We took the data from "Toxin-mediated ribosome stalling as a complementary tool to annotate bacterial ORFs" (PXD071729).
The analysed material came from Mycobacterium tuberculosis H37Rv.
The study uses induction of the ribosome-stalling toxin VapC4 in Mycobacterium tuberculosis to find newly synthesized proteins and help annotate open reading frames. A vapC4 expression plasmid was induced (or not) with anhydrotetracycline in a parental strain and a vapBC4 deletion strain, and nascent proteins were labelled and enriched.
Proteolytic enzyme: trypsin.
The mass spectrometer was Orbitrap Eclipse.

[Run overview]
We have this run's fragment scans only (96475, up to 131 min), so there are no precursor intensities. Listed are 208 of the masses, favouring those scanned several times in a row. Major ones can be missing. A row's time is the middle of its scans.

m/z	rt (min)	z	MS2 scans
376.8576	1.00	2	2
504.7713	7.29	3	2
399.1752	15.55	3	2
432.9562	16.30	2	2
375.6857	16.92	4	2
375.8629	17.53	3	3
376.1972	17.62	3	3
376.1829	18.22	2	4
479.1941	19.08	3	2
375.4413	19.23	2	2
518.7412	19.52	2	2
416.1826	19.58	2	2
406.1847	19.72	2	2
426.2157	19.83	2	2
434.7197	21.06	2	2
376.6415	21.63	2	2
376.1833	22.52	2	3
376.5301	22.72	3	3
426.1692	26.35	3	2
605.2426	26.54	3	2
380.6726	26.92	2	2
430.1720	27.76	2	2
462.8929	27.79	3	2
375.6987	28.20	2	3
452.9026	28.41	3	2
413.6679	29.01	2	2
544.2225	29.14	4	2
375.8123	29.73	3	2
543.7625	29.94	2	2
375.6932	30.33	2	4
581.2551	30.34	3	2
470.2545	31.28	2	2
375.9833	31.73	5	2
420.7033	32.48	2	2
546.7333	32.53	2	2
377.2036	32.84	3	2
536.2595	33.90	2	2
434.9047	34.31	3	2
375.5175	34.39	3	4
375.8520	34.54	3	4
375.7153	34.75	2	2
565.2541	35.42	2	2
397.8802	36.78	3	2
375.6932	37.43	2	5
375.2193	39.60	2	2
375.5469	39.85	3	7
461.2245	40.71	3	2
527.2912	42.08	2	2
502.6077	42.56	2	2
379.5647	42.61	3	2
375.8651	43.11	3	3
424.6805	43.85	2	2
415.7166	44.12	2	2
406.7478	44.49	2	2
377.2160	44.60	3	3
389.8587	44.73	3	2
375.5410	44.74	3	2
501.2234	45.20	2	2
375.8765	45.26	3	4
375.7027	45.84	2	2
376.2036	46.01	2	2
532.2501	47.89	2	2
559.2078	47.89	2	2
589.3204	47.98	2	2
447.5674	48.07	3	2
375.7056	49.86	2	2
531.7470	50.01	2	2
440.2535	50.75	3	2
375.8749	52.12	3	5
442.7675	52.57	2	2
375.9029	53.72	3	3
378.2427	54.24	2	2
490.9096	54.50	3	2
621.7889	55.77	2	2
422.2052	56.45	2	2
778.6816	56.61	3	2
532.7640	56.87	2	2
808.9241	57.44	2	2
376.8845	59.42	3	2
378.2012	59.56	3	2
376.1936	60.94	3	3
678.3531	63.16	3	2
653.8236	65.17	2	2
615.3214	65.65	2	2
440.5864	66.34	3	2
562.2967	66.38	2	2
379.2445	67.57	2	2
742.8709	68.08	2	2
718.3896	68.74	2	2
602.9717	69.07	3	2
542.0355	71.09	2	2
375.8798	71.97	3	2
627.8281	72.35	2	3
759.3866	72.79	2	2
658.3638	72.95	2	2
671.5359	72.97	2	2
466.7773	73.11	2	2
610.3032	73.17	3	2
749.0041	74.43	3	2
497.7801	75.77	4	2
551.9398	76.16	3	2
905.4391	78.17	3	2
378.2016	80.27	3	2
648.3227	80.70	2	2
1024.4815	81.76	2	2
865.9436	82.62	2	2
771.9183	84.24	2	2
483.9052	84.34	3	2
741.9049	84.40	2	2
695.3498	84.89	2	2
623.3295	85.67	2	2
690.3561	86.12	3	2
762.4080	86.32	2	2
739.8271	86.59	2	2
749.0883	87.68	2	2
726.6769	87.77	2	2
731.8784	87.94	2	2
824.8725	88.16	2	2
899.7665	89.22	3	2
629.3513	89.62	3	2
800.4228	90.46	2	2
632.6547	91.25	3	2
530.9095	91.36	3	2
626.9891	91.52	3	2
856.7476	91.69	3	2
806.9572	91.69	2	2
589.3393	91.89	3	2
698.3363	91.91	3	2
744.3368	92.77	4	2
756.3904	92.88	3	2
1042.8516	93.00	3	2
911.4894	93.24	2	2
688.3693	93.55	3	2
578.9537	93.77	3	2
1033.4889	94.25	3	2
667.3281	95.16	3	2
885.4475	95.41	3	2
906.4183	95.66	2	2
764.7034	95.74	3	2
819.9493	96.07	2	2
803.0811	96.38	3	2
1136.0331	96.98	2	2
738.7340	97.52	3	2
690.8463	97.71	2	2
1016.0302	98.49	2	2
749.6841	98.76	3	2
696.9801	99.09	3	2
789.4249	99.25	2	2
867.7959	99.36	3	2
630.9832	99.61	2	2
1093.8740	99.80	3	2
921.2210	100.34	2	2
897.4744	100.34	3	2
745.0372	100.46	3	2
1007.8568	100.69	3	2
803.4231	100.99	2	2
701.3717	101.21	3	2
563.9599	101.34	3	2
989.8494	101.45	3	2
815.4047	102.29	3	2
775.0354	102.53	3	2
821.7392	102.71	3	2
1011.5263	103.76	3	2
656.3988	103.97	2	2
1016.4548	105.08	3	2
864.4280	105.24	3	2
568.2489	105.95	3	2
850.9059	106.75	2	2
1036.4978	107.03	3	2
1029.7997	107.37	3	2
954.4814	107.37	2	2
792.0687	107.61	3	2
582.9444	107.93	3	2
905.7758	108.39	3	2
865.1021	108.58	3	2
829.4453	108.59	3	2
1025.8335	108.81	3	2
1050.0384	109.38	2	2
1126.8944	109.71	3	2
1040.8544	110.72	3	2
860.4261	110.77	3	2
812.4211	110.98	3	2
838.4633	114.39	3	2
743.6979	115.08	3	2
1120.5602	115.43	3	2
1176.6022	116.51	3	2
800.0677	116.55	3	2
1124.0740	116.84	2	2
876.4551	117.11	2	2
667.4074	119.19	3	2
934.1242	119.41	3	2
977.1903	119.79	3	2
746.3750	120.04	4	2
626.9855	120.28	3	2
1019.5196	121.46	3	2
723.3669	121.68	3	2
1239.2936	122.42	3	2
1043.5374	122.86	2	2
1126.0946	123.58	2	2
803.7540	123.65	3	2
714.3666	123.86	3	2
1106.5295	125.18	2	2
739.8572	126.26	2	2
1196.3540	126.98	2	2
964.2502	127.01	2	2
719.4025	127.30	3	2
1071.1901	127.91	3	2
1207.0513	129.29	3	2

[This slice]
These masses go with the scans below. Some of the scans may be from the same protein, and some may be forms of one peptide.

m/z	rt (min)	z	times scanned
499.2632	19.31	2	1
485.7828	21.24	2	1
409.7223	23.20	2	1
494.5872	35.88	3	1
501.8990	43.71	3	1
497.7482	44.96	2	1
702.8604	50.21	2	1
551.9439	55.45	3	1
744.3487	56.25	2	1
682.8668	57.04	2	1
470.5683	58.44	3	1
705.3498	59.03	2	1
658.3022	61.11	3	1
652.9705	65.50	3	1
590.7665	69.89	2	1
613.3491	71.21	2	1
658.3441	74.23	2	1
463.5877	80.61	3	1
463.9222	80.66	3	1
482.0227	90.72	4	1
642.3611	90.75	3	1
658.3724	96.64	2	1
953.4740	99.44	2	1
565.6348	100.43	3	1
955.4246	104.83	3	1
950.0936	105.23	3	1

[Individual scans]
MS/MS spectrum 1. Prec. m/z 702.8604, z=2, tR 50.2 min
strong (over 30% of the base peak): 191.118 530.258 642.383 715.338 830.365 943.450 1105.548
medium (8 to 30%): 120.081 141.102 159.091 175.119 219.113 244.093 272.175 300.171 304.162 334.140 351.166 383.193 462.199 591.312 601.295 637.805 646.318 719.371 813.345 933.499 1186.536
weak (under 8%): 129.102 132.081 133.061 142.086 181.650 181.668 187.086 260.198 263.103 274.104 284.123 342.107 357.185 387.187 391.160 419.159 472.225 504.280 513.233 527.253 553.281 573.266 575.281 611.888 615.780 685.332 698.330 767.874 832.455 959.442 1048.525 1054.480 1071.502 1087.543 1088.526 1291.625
Peak annotations:
mz,ion
1105.55,y10
272.18,a2
646.32,y11^2
591.31,y5
300.17,b2
933.50,y8
159.09,imm(W)
719.37,y6
637.81,y11-NH3^2
1291.63,y11
1088.53,y10-NH3
1087.54,y10-H2O
553.28,y10^2
832.46,y7
1048.53,y9
504.28,y4
573.27,b5
129.10,y1-H2O
387.19,internal GDTL
274.10,internal GDT
472.23,b4
Hits:
- IWGDTLQSNKDK	high, 99%
Protein: Hydroxymycolate synthase MmaA4 (mmaA4, Q79FX8)
Further peaks fit a co-eluting peptide: AFDQIDNAPEER, charge 2, m/z 702.82; its peaks: y1 175.12, b2 219.11, y2 304.16, b3 334.14, b4 462.20, y4 530.26, b5 575.28, y5 601.30, y6 715.34, y7 830.37, y8 943.45, y9 1071.50, y10 1186.54

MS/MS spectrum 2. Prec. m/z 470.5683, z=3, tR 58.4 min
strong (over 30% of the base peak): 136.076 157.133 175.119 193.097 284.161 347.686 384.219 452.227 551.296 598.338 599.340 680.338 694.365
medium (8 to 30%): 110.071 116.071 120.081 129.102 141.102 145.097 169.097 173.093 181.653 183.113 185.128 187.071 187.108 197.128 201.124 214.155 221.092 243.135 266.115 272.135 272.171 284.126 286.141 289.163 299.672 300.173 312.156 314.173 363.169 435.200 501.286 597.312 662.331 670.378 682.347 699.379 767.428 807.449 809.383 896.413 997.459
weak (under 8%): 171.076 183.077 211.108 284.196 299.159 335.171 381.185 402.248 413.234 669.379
Peak annotations:
mz,ion
452.23,y3
136.08,imm(Y)
551.30,y4
157.13,a2
680.34,y5
175.12,y1
314.17,b3
185.13,b2
289.16,y2
997.46,y8
662.33,y5-H2O
272.14,y2-NH3
896.41,y7
809.38,y6
435.20,y3-NH3
Hits:
- AIEVTSEEVYNR	high, 99%
Protein: Hydroxymycolate synthase MmaA4 (mmaA4, Q79FX8)

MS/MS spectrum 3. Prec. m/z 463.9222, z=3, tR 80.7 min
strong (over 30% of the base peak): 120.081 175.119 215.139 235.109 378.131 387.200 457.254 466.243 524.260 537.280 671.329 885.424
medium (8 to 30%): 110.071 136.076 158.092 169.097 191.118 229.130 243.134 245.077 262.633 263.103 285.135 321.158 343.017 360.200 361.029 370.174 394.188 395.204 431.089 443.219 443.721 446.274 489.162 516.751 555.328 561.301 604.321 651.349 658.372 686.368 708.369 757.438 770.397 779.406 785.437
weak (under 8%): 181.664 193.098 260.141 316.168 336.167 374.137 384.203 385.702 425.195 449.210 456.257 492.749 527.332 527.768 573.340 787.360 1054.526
Peak annotations:
mz,ion
120.08,imm(F)
175.12,y1
457.25,y5
686.37,b6
555.33,b5
229.13,y5^2
757.44,a7
604.32,y6
785.44,b7
360.20,y4
658.37,a6
158.09,y1-NH3
456.26,b4
527.33,a5
Hits:
- RGELVMVFPGGAR selected as M+1	high, 99%
Protein: Probable membrane protein (Rv1920, O53962)

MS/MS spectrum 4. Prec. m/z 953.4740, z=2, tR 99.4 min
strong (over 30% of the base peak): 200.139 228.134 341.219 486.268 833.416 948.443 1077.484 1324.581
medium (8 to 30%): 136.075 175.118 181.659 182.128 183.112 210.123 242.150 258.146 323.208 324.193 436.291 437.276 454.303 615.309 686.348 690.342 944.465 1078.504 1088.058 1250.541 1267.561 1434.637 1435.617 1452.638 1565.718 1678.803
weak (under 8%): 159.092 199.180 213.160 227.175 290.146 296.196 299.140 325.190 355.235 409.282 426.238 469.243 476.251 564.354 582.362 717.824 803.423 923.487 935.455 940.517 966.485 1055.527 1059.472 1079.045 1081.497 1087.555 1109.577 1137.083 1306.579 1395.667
Peak annotations:
mz,ion
1324.58,y11
486.27,y4
833.42,y7
341.22,b3
200.14,a2
228.13,b2
948.44,y8
1077.48,y9
944.47,precursor-H2O^2
323.21,b3-H2O
1435.62,y12-NH3
175.12,y1
1452.64,y12
1267.56,y10
686.35,y6
324.19,b3-NH3
615.31,y5
1565.72,y13
210.12,b2-H2O
242.15,internal LQ
454.30,b4
437.28,b4-NH3
1678.80,y14
1250.54,y10-NH3
436.29,b4-H2O
1434.64,y12-H2O
355.24,internal LLQ
469.24,y4-NH3
290.15,y2
199.18,internal LL-CO
1059.47,y9-H2O
582.36,b5
564.35,b5-H2O
717.82,y12-H2O^2
159.09,imm(W)
227.18,internal LL
1306.58,y11-H2O
213.16,internal VL
Hits:
- QVLLQGW(+3.99)EDFAEPVDR	fairly high, 90%
Protein: Hydroxymycolate synthase MmaA4 (mmaA4, Q79FX8)

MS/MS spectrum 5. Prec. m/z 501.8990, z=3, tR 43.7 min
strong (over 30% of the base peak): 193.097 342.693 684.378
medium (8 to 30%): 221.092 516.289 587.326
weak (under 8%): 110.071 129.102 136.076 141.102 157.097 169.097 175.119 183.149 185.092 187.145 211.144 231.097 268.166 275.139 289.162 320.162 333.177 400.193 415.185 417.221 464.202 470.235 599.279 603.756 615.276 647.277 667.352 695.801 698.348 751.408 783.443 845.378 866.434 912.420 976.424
Peak annotations:
mz,ion
470.24,y4
599.28,y5
698.35,y6
647.28,y11^2
110.07,imm(H)
464.20,y12^3
129.10,y1-H2O
603.76,y10^2
695.80,y12^2
333.18,y3
615.28,y11-CH4SO^2
845.38,y7
912.42,y8-CH4SO
183.15,a2
976.42,y8
211.14,b2
Hits:
- LPSTEMM(+15.99)VEHGEK	fairly high, 85%
- LPSTEM(+15.99)MVEHGEK	very low, 5%
The fragments leave the site open.
Protein: Hydroxymycolate synthase MmaA4 (mmaA4, Q79FX8)
Further peaks fit a co-eluting peptide: GYVPAVQNR, charge 2, m/z 502.27; its peaks: y1 175.12, b2 221.09, y2 289.16, b3 320.16, y3 417.22, y4 516.29, y5 587.33, y6 684.38, y7 783.44

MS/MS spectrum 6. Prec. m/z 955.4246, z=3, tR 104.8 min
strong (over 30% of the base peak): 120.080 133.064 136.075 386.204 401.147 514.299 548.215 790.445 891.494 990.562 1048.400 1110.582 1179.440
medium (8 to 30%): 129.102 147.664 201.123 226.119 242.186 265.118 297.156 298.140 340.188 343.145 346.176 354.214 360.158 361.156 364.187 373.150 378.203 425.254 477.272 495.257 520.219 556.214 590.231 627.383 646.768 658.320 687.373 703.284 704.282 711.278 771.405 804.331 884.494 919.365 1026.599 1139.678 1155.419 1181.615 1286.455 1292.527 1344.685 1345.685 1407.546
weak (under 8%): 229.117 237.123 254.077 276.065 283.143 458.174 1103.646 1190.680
Peak annotations:
mz,ion
386.20,y5
891.49,y9
514.30,y6
120.08,imm(F)
990.56,y10
136.08,imm(Y)
790.45,y8
627.38,y7
226.12,internal PGA
297.16,internal PGAA
346.18,internal VTY-H2O
378.20,internal TYL
1286.46,b10
361.16,internal C(+57.02)SL
343.15,internal C(+57.02)SL-H2O
477.27,internal LVTY
354.21,internal KPGA
364.19,internal VTY
1103.65,y11
1190.68,y12
Hits:
- GC(+57.02)EHYFTDEM(+15.99)LDC(+57.02)SLVTYLKPGAAA	fairly high, 90%
Protein: Hydroxymycolate synthase MmaA4 (mmaA4, Q79FX8)

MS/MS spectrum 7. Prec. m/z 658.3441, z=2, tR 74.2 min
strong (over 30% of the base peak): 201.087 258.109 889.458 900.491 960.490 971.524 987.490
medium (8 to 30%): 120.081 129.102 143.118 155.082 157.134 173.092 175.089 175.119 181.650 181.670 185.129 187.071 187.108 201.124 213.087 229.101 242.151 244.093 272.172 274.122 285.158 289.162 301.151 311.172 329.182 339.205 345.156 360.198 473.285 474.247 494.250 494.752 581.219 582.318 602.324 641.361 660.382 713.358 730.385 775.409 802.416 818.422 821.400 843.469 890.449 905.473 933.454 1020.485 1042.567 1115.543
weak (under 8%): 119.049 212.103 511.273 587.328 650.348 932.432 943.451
Peak annotations:
mz,ion
900.49,y9
971.52,y10
175.12,y1
730.39,y7
1042.57,y11
274.12,b3
602.32,y6
360.20,y4
843.47,y8
473.29,y5
242.15,internal AGL
345.16,b4
289.16,y3
713.36,y7-NH3
Hits:
- AAMAAGLQEIAGGR	high, 99%
Protein: Uncharacterized protein (Rv1048c, P96353)

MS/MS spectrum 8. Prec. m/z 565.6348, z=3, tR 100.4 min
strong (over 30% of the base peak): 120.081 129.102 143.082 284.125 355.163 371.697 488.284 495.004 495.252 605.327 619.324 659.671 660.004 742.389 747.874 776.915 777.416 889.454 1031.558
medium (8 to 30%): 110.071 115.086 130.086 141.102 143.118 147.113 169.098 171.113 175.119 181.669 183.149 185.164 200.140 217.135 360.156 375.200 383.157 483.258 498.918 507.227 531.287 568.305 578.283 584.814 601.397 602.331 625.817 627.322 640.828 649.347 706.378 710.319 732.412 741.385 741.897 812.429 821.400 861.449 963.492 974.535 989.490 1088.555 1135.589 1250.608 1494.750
Peak annotations:
mz,ion
777.42,y14^2 13C
776.92,y14^2
1031.56,y9
488.28,y4
143.08,b2
619.32,y5
584.81,y10^2
115.09,a2
812.43,y15^2
110.07,imm(H)
732.41,y6
175.12,y1
861.45,y7
741.39,y13^2
963.49,b10
375.20,y3
640.83,y11-NH3^2
974.54,y8
Hits:
- AAAAIEHGIELMLAER	high, 99%
Protein: Probable membrane protein (Rv1920, O53962)
Further peaks fit a co-eluting peptide: LGLPADAKPFDFVFHGGSGSLK, charge 4, m/z 565.80; its peaks: y1 147.11, b2 171.11, y7 605.33, y8 742.39, y9 889.45, y11 1135.59

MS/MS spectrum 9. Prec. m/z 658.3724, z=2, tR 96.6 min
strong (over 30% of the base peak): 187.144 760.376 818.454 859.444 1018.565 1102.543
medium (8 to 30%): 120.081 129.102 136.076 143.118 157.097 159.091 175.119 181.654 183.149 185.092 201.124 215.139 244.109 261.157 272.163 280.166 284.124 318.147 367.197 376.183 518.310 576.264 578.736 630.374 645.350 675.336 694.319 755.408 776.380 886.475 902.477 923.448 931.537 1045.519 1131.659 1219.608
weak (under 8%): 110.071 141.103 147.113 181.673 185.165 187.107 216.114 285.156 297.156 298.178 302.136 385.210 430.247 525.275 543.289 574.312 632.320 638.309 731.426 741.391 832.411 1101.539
Peak annotations:
mz,ion
1018.57,y9
818.45,y7
175.12,y1
630.37,y5
159.09,imm(W)
931.54,y8
367.20,b4-H2O
185.09,b2
280.17,b3-H2O
1131.66,y10
157.10,a2
731.43,y6
385.21,b4
298.18,b3
Hits:
- SPISISTGVLWR	high, 99%
Protein: Uncharacterized protein (Rv1048c, P96353)

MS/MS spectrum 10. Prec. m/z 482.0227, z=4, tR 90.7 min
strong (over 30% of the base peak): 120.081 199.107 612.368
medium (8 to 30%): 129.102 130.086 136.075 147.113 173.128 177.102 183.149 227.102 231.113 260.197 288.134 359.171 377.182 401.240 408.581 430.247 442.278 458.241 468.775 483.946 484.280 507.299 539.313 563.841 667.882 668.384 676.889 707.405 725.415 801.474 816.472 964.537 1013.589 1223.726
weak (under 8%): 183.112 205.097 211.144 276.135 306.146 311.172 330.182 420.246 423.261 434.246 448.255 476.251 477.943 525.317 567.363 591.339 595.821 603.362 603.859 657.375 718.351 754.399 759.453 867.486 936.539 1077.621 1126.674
Peak annotations:
mz,ion
612.37,y10^2
120.08,imm(F)
199.11,internal PE-CO
227.10,internal PE
507.30,y8^2
359.17,b4-H2O
725.42,y12^2
458.24,b5-H2O
563.84,y9^2
1013.59,y8
183.15,internal PL-CO
288.13,internal GFT-H2O
1223.73,y10
136.08,imm(Y)
260.20,y2
147.11,y1
408.58,y10^3
484.28,y12^3 13C
377.18,b4
483.95,y12^3
816.47,y14-H2O^2
129.10,y1-H2O
676.89,y11^2
668.38,y11-H2O^2 13C
130.09,y1-NH3
667.88,y11-H2O^2
177.10,internal GF-CO
1126.67,y9
476.25,b5
657.38,y5
211.14,internal PL
603.86,y10-NH3^2
276.14,b3
423.26,y3
567.36,internal PLSLR
205.10,internal GF
306.15,internal GFT
603.36,y10-H2O^2
448.26,a5
Hits:
- AGFTVPEPLSLRPHYIK	high, 99%
Protein: Hydroxymycolate synthase MmaA4 (mmaA4, Q79FX8)

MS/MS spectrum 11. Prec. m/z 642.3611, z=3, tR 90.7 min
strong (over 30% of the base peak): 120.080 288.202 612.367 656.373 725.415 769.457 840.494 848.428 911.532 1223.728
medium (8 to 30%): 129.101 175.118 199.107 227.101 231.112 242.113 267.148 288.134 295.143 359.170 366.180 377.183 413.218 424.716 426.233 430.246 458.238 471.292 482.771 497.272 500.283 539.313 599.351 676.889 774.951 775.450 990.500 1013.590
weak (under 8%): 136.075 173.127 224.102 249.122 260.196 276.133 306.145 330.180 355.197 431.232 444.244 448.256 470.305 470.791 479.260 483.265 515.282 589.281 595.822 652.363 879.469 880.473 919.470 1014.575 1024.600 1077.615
The same neutral mass as scan 10, in a different charge state and at about the same time. Recurring here: scan 10's b3, b4, y2, y8, y10, y10^2, y11^2 and y12^2.
Peak annotations:
mz,ion
725.42,y12^2
612.37,y10^2
120.08,imm(F)
1223.73,y10
359.17,b4-H2O
458.24,b5-H2O
775.45,y13^2 13C
774.95,y13^2
288.13,internal GFT-H2O
1013.59,y8
676.89,y11^2
377.18,b4
129.10,y1-H2O
260.20,y2
470.31,internal LSLR
306.15,internal GFT
136.08,imm(Y)
276.13,b3
Hits:
- AGFTVPEPLSLRPHYIK	fairly high, 90%
Protein: Hydroxymycolate synthase MmaA4 (mmaA4, Q79FX8)

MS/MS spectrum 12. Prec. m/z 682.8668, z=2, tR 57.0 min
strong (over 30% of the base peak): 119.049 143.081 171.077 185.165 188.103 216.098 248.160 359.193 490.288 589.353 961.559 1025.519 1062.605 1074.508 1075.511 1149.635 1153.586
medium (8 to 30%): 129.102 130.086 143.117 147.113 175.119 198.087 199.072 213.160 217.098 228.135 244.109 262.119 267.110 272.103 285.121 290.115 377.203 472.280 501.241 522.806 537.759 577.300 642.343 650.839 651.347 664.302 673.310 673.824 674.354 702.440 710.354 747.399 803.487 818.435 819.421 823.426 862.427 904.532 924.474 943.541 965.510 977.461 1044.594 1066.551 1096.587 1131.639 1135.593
Peak annotations:
mz,ion
1149.64,y11
216.10,b2
961.56,y9
1062.61,y10
188.10,a2
490.29,y4
185.17,internal LV-CO
589.35,y5
248.16,y2
359.19,y3-H2O
377.20,y3
702.44,y6
803.49,y7
904.53,y8
129.10,y1-H2O
285.12,b3-H2O
1044.59,y10-H2O
522.81,y10-H2O^2
198.09,b2-H2O
147.11,y1
943.54,y9-H2O
213.16,internal LV
130.09,y1-NH3
472.28,y4-H2O
199.07,b2-NH3
674.35,precursor-NH3^2
Hits:
- NTSTGTTLVIETK	high, 99%
Protein: Uncharacterized protein (Rv1048c, P96353)

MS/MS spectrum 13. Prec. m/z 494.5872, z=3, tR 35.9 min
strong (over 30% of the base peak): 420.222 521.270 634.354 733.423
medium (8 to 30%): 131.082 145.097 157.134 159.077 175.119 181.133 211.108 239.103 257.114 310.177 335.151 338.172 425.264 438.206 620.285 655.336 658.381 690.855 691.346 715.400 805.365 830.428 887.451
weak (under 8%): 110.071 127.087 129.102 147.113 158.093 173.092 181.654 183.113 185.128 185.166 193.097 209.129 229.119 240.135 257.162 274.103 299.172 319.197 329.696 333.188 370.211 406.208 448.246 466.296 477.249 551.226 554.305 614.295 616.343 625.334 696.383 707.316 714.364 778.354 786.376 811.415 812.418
Peak annotations:
mz,ion
655.34,y12^2
690.86,y13^2
175.12,y1
145.10,a2
425.26,y3
786.38,b8
173.09,b2
110.07,imm(H)
406.21,y7^2
554.31,y4
696.38,y6
811.42,y7
158.09,y1-NH3
Hits:
- TAGVRGEDAAEHLR	high, 99%
Protein: Uncharacterized protein (Rv1048c, P96353)
Further peaks fit a co-eluting peptide: TGDGPLEATK, charge 2, m/z 494.75; its peaks: y1 147.11, b2 159.08, b3 274.10, y3 319.20, y6 658.38, y7 715.40, y8 830.43, y9 887.45

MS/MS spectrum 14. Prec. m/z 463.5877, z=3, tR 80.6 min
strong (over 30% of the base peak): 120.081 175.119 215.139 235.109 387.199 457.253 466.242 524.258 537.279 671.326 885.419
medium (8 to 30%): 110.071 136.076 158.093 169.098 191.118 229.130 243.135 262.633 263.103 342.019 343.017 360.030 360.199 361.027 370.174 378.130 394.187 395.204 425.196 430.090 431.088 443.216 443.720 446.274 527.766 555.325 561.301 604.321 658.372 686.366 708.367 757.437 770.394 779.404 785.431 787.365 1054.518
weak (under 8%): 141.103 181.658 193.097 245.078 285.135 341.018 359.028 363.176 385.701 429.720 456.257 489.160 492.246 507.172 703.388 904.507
Peak annotations:
mz,ion
120.08,imm(F)
175.12,y1
457.25,y5
686.37,b6
757.44,a7
555.33,b5
785.43,b7
229.13,y5^2
658.37,a6
604.32,y6
360.20,y4
158.09,y1-NH3
703.39,y7
456.26,b4
Hits:
- RGELVMVFPGGAR	high, 99%
Protein: Probable membrane protein (Rv1920, O53962)
Further peaks fit a co-eluting peptide: TWHPHQVPAFLAAGYR, charge 4, m/z 463.49; its peaks: y3 395.20, b3 425.20, y4 466.24, y5 537.28, b6 787.37, b9 1054.52

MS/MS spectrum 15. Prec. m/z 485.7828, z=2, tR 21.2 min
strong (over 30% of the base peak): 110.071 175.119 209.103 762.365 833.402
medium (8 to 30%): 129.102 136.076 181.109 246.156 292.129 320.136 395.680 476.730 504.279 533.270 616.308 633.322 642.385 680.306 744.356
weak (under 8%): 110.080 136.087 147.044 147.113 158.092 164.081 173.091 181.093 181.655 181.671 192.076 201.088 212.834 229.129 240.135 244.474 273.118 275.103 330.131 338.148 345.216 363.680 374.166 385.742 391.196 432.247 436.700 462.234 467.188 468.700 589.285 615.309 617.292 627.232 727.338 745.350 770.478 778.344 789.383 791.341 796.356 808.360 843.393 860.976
Peak annotations:
mz,ion
642.39,y6
129.10,y1-H2O
432.25,y4
345.22,y3
770.48,y7
385.74,y7^2
173.09,a2
201.09,b2
147.11,y1
Hits:
- AEKPISPTK	fairly high, 90%
Protein: Hydroxymycolate synthase MmaA4 (mmaA4, Q79FX8)
Further peaks fit a co-eluting peptide: HAEEITDR, charge 2, m/z 485.73; its peaks: y1 175.12, b2 209.10, b3 338.15, y3 391.20, b4 467.19, y4 504.28, y5 633.32, y6 762.37, y7 833.40

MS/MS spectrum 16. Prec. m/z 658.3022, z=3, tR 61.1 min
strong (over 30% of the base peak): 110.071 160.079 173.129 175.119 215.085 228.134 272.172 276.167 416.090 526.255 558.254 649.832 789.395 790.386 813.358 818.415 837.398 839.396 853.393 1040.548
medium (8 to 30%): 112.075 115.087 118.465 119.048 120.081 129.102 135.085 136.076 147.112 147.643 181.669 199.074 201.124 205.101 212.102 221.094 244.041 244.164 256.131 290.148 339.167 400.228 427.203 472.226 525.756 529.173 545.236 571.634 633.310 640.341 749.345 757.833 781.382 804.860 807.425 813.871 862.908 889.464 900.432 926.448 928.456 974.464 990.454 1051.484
Peak annotations:
mz,ion
853.39,y7
789.40,y7-CH4SO
175.12,y1
215.09,b2-H2O
110.07,imm(H)
205.10,a2
990.45,y8
926.45,y8-CH4SO
136.08,imm(Y)
427.20,y7^2
400.23,y4-CH4SO
Hits:
- MTVQSSVSYHPYEM(+15.99)AAR	low, 50%
- M(+15.99)TVQSSVSYHPYEMAAR	very low, 5%
- something else	low, 45%
The fragments leave the site open.
Protein: Hydroxymycolate synthase MmaA4 (mmaA4, Q79FX8), if the peptide is right

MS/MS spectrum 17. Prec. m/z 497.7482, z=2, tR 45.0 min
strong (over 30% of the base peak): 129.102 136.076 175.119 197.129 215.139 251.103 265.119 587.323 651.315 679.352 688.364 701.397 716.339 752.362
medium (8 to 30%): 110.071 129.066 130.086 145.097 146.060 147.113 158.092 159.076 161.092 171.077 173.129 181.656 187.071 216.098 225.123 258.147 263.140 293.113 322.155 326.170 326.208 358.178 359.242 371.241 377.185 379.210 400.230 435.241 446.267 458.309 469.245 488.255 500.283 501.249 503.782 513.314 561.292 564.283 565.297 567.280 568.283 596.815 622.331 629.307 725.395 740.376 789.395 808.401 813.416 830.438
Peak annotations:
mz,ion
215.14,a2
688.36,y6-CH4SO
175.12,y1
752.36,y6
651.32,y5
564.28,y4
435.24,y3
500.28,y4-CH4SO
371.24,y3-CH4SO
326.17,b3-H2O
158.09,y1-NH3
225.12,b2-H2O
322.16,y2
Hits:
- EITSELM(+15.99)R	high, 99%
Protein: Probable membrane protein (Rv1920, O53962)
Further peaks fit a co-eluting peptide: DAEGGSVFGR, charge 2, m/z 497.73; its peaks: b2 187.07, y3 379.21, y6 622.33, y7 679.35, y8 808.40

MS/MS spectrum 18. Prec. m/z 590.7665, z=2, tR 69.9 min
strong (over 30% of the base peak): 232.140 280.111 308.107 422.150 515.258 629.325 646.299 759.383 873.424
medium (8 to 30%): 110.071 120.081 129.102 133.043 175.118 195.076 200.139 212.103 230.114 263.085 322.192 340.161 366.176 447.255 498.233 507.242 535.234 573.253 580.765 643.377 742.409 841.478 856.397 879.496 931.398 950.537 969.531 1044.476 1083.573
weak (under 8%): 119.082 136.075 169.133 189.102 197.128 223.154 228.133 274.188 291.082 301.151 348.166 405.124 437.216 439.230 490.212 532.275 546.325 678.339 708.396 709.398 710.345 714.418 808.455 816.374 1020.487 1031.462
Peak annotations:
mz,ion
515.26,y5
646.30,y6
280.11,a2
873.42,y8
422.15,b3
232.14,y2
759.38,y7
308.11,b2
507.24,a4
535.23,b4
175.12,y1
856.40,y8-NH3
133.04,a1
200.14,internal NI-CO
498.23,y5-NH3
120.08,imm(F)
437.22,y8^2
1020.49,y9
405.12,b3-NH3
228.13,internal NI
Hits:
- C(+57.02)FNIMPADGR	high, 99%
Protein: Hydroxymycolate synthase MmaA4 (mmaA4, Q79FX8)

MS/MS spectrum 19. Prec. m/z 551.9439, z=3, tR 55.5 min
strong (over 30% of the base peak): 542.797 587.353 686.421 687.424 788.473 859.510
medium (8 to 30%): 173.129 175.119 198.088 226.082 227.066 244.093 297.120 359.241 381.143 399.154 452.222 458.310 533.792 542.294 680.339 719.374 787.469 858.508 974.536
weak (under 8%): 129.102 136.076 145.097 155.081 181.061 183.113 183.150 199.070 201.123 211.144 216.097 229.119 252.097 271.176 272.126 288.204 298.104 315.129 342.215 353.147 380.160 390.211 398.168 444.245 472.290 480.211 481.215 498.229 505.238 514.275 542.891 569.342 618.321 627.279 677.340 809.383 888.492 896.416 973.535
Peak annotations:
mz,ion
452.22,y3
175.12,y1
680.34,y5
896.42,y7
809.38,y6
136.08,imm(Y)
Hits:
- DKAIEVTSEEVYNR selected as M+1	low, 60%
- something else	low, 40%
Protein: Hydroxymycolate synthase MmaA4 (mmaA4, Q79FX8), if the peptide is right

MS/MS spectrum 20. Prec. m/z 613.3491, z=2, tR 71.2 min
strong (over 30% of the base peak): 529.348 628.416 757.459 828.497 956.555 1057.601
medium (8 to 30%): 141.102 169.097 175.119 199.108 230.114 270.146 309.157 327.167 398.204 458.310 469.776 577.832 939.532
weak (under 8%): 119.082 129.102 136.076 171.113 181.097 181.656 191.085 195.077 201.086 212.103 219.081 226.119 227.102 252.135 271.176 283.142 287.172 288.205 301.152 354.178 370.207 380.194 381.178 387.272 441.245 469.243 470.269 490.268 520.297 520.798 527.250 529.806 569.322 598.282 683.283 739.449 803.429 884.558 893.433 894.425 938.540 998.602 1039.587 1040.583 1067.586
Peak annotations:
mz,ion
828.50,y8
1057.60,y10
757.46,y7
956.56,y9
628.42,y6
529.35,y5
577.83,y11^2
141.10,a2
939.53,y9-NH3
169.10,b2
398.20,b4
458.31,y4
175.12,y1
199.11,internal PT
327.17,internal PTQ
230.11,internal TQ
469.78,y9-H2O^2
309.16,internal PTQ-H2O
270.15,b3
171.11,internal VA
520.80,y10-NH3^2
387.27,y3
380.19,b4-H2O
283.14,internal TQA-H2O
469.24,b5
1040.58,y10-NH3
598.28,b6
520.30,y10-H2O^2
288.21,y2
569.32,y11-NH3^2
938.54,y9-H2O
470.27,y9-NH3^2
1039.59,y10-H2O
527.25,internal PTQAE
252.14,b3-H2O
301.15,internal TQA
181.10,internal PT-H2O
212.10,internal TQ-H2O
381.18,b4-NH3
271.18,y2-NH3
739.45,y7-H2O
370.21,a4
201.09,internal AE
441.25,a5
Hits:
- APTQAEVAAVLR	high, 99%
Protein: Probable membrane protein (Rv1920, O53962)

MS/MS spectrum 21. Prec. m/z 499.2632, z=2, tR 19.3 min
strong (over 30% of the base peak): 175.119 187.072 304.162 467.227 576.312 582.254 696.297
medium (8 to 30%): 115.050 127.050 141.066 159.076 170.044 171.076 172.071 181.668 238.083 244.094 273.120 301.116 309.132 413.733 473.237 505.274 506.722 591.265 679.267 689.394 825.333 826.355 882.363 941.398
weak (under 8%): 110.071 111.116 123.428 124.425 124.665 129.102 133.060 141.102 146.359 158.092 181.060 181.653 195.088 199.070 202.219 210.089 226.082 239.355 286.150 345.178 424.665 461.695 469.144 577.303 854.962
Peak annotations:
mz,ion
175.12,y1
576.31,y6
689.39,y7
413.73,y8^2
309.13,b3
172.07,b2
505.27,y5
110.07,imm(H)
158.09,y1-NH3
Hits:
- NGHLASATAR	high, 99%
Protein: Uncharacterized protein (Rv1048c, P96353)
Further peaks fit a co-eluting peptide: GGGENDYER, charge 2, m/z 498.71; its peaks: b2 115.05, b4 301.12, y2 304.16, y3 467.23, y4 582.25, y5 696.30, y6 825.33, y7 882.36

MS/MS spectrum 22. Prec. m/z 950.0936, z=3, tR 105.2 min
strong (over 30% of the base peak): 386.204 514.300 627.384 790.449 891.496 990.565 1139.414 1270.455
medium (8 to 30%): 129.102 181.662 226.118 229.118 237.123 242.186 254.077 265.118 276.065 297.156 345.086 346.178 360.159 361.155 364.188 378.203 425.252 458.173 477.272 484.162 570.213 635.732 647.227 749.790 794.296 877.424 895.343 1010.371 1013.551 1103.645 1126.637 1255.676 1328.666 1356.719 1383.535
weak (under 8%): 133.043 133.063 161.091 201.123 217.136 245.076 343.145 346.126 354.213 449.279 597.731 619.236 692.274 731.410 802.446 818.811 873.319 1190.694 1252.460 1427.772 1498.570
Compared with scan 6, the neutral mass is about 15.99 Da lighter. The peaks in common include scan 6's y5, y6, y7, y8, y9, y10 and y11. Shifted by that mass: scan 6's b10 to 1270.46.
Peak annotations:
mz,ion
386.20,y5
891.50,y9
514.30,y6
1139.41,b9
1270.46,b10
990.57,y10
627.38,y7
790.45,y8
297.16,internal PGAA
226.12,internal PGA
794.30,b6
242.19,internal LK
346.18,internal VTY-H2O
1010.37,b8
647.23,b5
749.79,b12^2
635.73,b10^2
265.12,internal TY
1383.54,b11
378.20,internal TYL
477.27,internal LVTY
1103.65,y11
237.12,internal TY-CO
895.34,b7
484.16,b4
570.21,b9^2
361.16,internal C(+57.02)SL
360.16,internal MLD
364.19,internal VTY
229.12,internal LD
276.07,internal DC(+57.02)
343.15,internal C(+57.02)SL-H2O
1498.57,b12
692.27,b11^2
201.12,internal SL
354.21,internal KPGA
133.04,imm(C(cam))
346.13,internal TDE
245.08,internal DE
619.24,a5
161.09,y2
873.32,b14^2
Hits:
- GC(+57.02)EHYFTDEMLDC(+57.02)SLVTYLKPGAAA	high, 99%
Protein: Hydroxymycolate synthase MmaA4 (mmaA4, Q79FX8)
Further peaks fit a co-eluting peptide: WDATATELNNALQNLAR, charge 2, m/z 950.98; its peaks: y9 1013.55, y10 1126.64, y11 1255.68, y13 1427.77

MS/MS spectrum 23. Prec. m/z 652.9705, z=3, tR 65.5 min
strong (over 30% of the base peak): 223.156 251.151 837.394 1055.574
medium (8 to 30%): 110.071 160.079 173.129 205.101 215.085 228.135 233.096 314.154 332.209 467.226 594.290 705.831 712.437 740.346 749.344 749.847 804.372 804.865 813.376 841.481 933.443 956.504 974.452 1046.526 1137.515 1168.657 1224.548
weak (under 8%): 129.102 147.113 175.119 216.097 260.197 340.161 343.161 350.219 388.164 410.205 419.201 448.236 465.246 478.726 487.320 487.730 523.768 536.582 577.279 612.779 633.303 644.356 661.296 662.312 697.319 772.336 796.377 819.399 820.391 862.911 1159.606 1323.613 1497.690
Peak annotations:
mz,ion
837.39,y7
110.07,imm(H)
974.45,y8
215.09,b2-H2O
804.87,y14-NH3^2
749.85,y13^2 13C
749.34,y13^2
1224.55,y10
205.10,a2
314.15,b3-H2O
233.10,b2
740.35,y6
813.38,y14^2
705.83,y12^2
1137.52,y9
804.37,y14-H2O^2
228.14,internal VQ
175.12,y1
612.78,y10^2
487.73,y8^2
862.91,y15^2
448.24,y4
577.28,y5
478.73,y8-H2O^2
662.31,y11^2
388.16,internal SYH
419.20,y7^2
820.39,b8
697.32,y12-NH3^2
216.10,internal QS
1497.69,y13
1323.61,y11
Hits:
- MTVQSSVSYHPYEMAAR	high, 99%
Protein: Hydroxymycolate synthase MmaA4 (mmaA4, Q79FX8)
Further peaks fit a co-eluting peptide: HLVDEPQNLIK, charge 2, m/z 653.36; its peaks: y1 147.11, b2 251.15, y2 260.20, b3 350.22, b4 465.25, b5 594.29, y6 712.44, b7 819.40, y7 841.48, b8 933.44, y8 956.50, b9 1046.53, y9 1055.57, b10 1159.61, y10 1168.66

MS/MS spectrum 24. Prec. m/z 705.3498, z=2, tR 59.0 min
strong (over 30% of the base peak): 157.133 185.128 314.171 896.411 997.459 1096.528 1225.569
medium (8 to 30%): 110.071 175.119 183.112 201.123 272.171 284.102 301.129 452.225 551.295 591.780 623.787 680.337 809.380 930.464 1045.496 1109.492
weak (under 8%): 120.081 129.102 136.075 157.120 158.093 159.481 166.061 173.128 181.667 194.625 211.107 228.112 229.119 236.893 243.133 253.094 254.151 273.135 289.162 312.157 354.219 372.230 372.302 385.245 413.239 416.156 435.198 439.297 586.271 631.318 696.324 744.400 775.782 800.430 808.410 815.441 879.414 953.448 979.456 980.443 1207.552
The same neutral mass as scan 2, in a different charge state. The peaks in common include scan 2's y1, y2, y3, y4, y5, y6, y7 and y8.
Peak annotations:
mz,ion
997.46,y8
157.13,a2
896.41,y7
1225.57,y10
1096.53,y9
185.13,b2
314.17,b3
809.38,y6
680.34,y5
551.30,y4
452.23,y3
175.12,y1
201.12,internal VT
183.11,internal VT-H2O
1207.55,y10-H2O
979.46,y8-H2O
289.16,y2
243.13,internal IE
435.20,y3-NH3
173.13,internal VT-CO
413.24,b4
136.08,imm(Y)
229.12,internal EV
385.25,a4
211.11,internal EV-H2O
158.09,y1-NH3
Hits:
- AIEVTSEEVYNR	high, 99%
Protein: Hydroxymycolate synthase MmaA4 (mmaA4, Q79FX8)

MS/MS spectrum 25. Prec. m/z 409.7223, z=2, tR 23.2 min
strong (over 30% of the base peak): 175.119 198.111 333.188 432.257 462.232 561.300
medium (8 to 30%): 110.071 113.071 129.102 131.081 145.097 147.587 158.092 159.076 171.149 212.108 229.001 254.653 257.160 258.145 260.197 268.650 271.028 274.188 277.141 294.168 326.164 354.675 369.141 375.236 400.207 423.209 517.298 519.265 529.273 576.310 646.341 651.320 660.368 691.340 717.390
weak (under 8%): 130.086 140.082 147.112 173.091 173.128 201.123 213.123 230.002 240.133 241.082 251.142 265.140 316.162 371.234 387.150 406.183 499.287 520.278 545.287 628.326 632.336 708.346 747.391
Peak annotations:
mz,ion
561.30,y5
462.23,y4
175.12,y1
333.19,y3
717.39,y7
159.08,b2
660.37,y6
258.15,b3
158.09,y1-NH3
131.08,a2
240.13,b3-H2O
316.16,y3-NH3
Hits:
- TGVVEGTR	high, 99%
Protein: Probable membrane protein (Rv1920, O53962)

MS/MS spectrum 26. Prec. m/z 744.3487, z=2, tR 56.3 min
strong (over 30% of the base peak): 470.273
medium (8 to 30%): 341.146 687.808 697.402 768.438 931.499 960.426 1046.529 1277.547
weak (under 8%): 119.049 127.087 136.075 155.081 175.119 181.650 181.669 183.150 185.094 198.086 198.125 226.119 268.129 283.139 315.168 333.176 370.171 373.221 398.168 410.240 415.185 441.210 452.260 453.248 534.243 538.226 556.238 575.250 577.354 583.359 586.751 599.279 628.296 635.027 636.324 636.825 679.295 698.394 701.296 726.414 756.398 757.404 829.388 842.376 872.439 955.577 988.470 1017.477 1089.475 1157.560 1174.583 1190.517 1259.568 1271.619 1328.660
Compared with scan 5, the neutral mass is about 15.99 Da lighter. The peaks in common include scan 5's y3 and y5. Shifted by that mass, divided by the ion's charge: scan 5's y7 to 829.39, y8 to 960.43, y12^2 to 687.81.
Peak annotations:
mz,ion
687.81,y12^2
1277.55,y11
960.43,y8
1089.48,y9
1190.52,y10
829.39,y7
599.28,y5
333.18,y3
183.15,a2
586.75,y10-H2O^2
679.30,y12-NH3^2
315.17,y3-H2O
Hits:
- LPSTEMMVEHGEK	high, 99%
Protein: Hydroxymycolate synthase MmaA4 (mmaA4, Q79FX8)
Further peaks fit a co-eluting peptide: ASGPQDYANIPPTR, charge 2, m/z 743.87; its peaks: y1 175.12, y3 373.22, b5 441.21, y4 470.27, b6 556.24, y5 583.36, y6 697.40, y7 768.44, y8 931.50, y9 1046.53, y10 1174.58, y12 1328.66

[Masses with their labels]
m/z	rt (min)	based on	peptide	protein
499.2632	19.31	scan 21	NGHLASATAR	Uncharacterized protein (P96353)
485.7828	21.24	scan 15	AEKPISPTK	mmaA4
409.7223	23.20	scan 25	TGVVEGTR	Probable membrane protein (O53962)
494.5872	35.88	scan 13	TAGVRGEDAAEHLR	Uncharacterized protein (P96353)
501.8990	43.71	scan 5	LPSTEMM(+15.99)VEHGEK (site uncertain)	mmaA4
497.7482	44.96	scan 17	EITSELM(+15.99)R	Probable membrane protein (O53962)
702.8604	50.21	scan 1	IWGDTLQSNKDK	mmaA4
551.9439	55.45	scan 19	DKAIEVTSEEVYNR selected as M+1 (uncertain)	mmaA4, if the peptide is right
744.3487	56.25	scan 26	LPSTEMMVEHGEK	mmaA4
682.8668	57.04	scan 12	NTSTGTTLVIETK	Uncharacterized protein (P96353)
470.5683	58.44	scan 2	AIEVTSEEVYNR	mmaA4
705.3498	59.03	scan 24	AIEVTSEEVYNR	mmaA4
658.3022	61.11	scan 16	MTVQSSVSYHPYEM(+15.99)AAR (uncertain)	mmaA4, if the peptide is right
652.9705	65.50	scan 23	MTVQSSVSYHPYEMAAR	mmaA4
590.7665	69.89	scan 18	C(+57.02)FNIMPADGR	mmaA4
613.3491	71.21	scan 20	APTQAEVAAVLR	Probable membrane protein (O53962)
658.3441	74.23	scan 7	AAMAAGLQEIAGGR	Uncharacterized protein (P96353)
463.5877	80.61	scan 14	RGELVMVFPGGAR	Probable membrane protein (O53962)
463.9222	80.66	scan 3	RGELVMVFPGGAR selected as M+1	Probable membrane protein (O53962)
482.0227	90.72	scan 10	AGFTVPEPLSLRPHYIK	mmaA4
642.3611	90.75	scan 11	AGFTVPEPLSLRPHYIK	mmaA4
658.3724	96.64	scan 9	SPISISTGVLWR	Uncharacterized protein (P96353)
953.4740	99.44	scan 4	QVLLQGW(+3.99)EDFAEPVDR	mmaA4
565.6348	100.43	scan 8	AAAAIEHGIELMLAER	Probable membrane protein (O53962)
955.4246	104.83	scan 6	GC(+57.02)EHYFTDEM(+15.99)LDC(+57.02)SLVTYLKPGAAA	mmaA4
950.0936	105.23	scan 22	GC(+57.02)EHYFTDEMLDC(+57.02)SLVTYLKPGAAA	mmaA4

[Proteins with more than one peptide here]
- Scans 1, 2, 4, 5, 6, 10, 11, 15, 18, 22, 23, 24 and 26: 9 peptides of Hydroxymycolate synthase MmaA4 (mmaA4, Q79FX8). These scans cover residues 5-13, 126-141, 163-189, 214-243, 247-270 and 277-301 of its 301 residues. Scans 16 and 19 may belong here too.
- Scans 3, 8, 14, 17, 20 and 25: 5 peptides of Probable membrane protein (Rv1920, O53962). These scans cover residues 25-36, 109-137 and 255-270 of its 287 residues.
- Scans 7, 9, 12, 13 and 21: 5 peptides of Uncharacterized protein (Rv1048c, P96353). These scans cover residues 132-144, 201-210, 237-248, 304-317 and 353-366 of its 371 residues.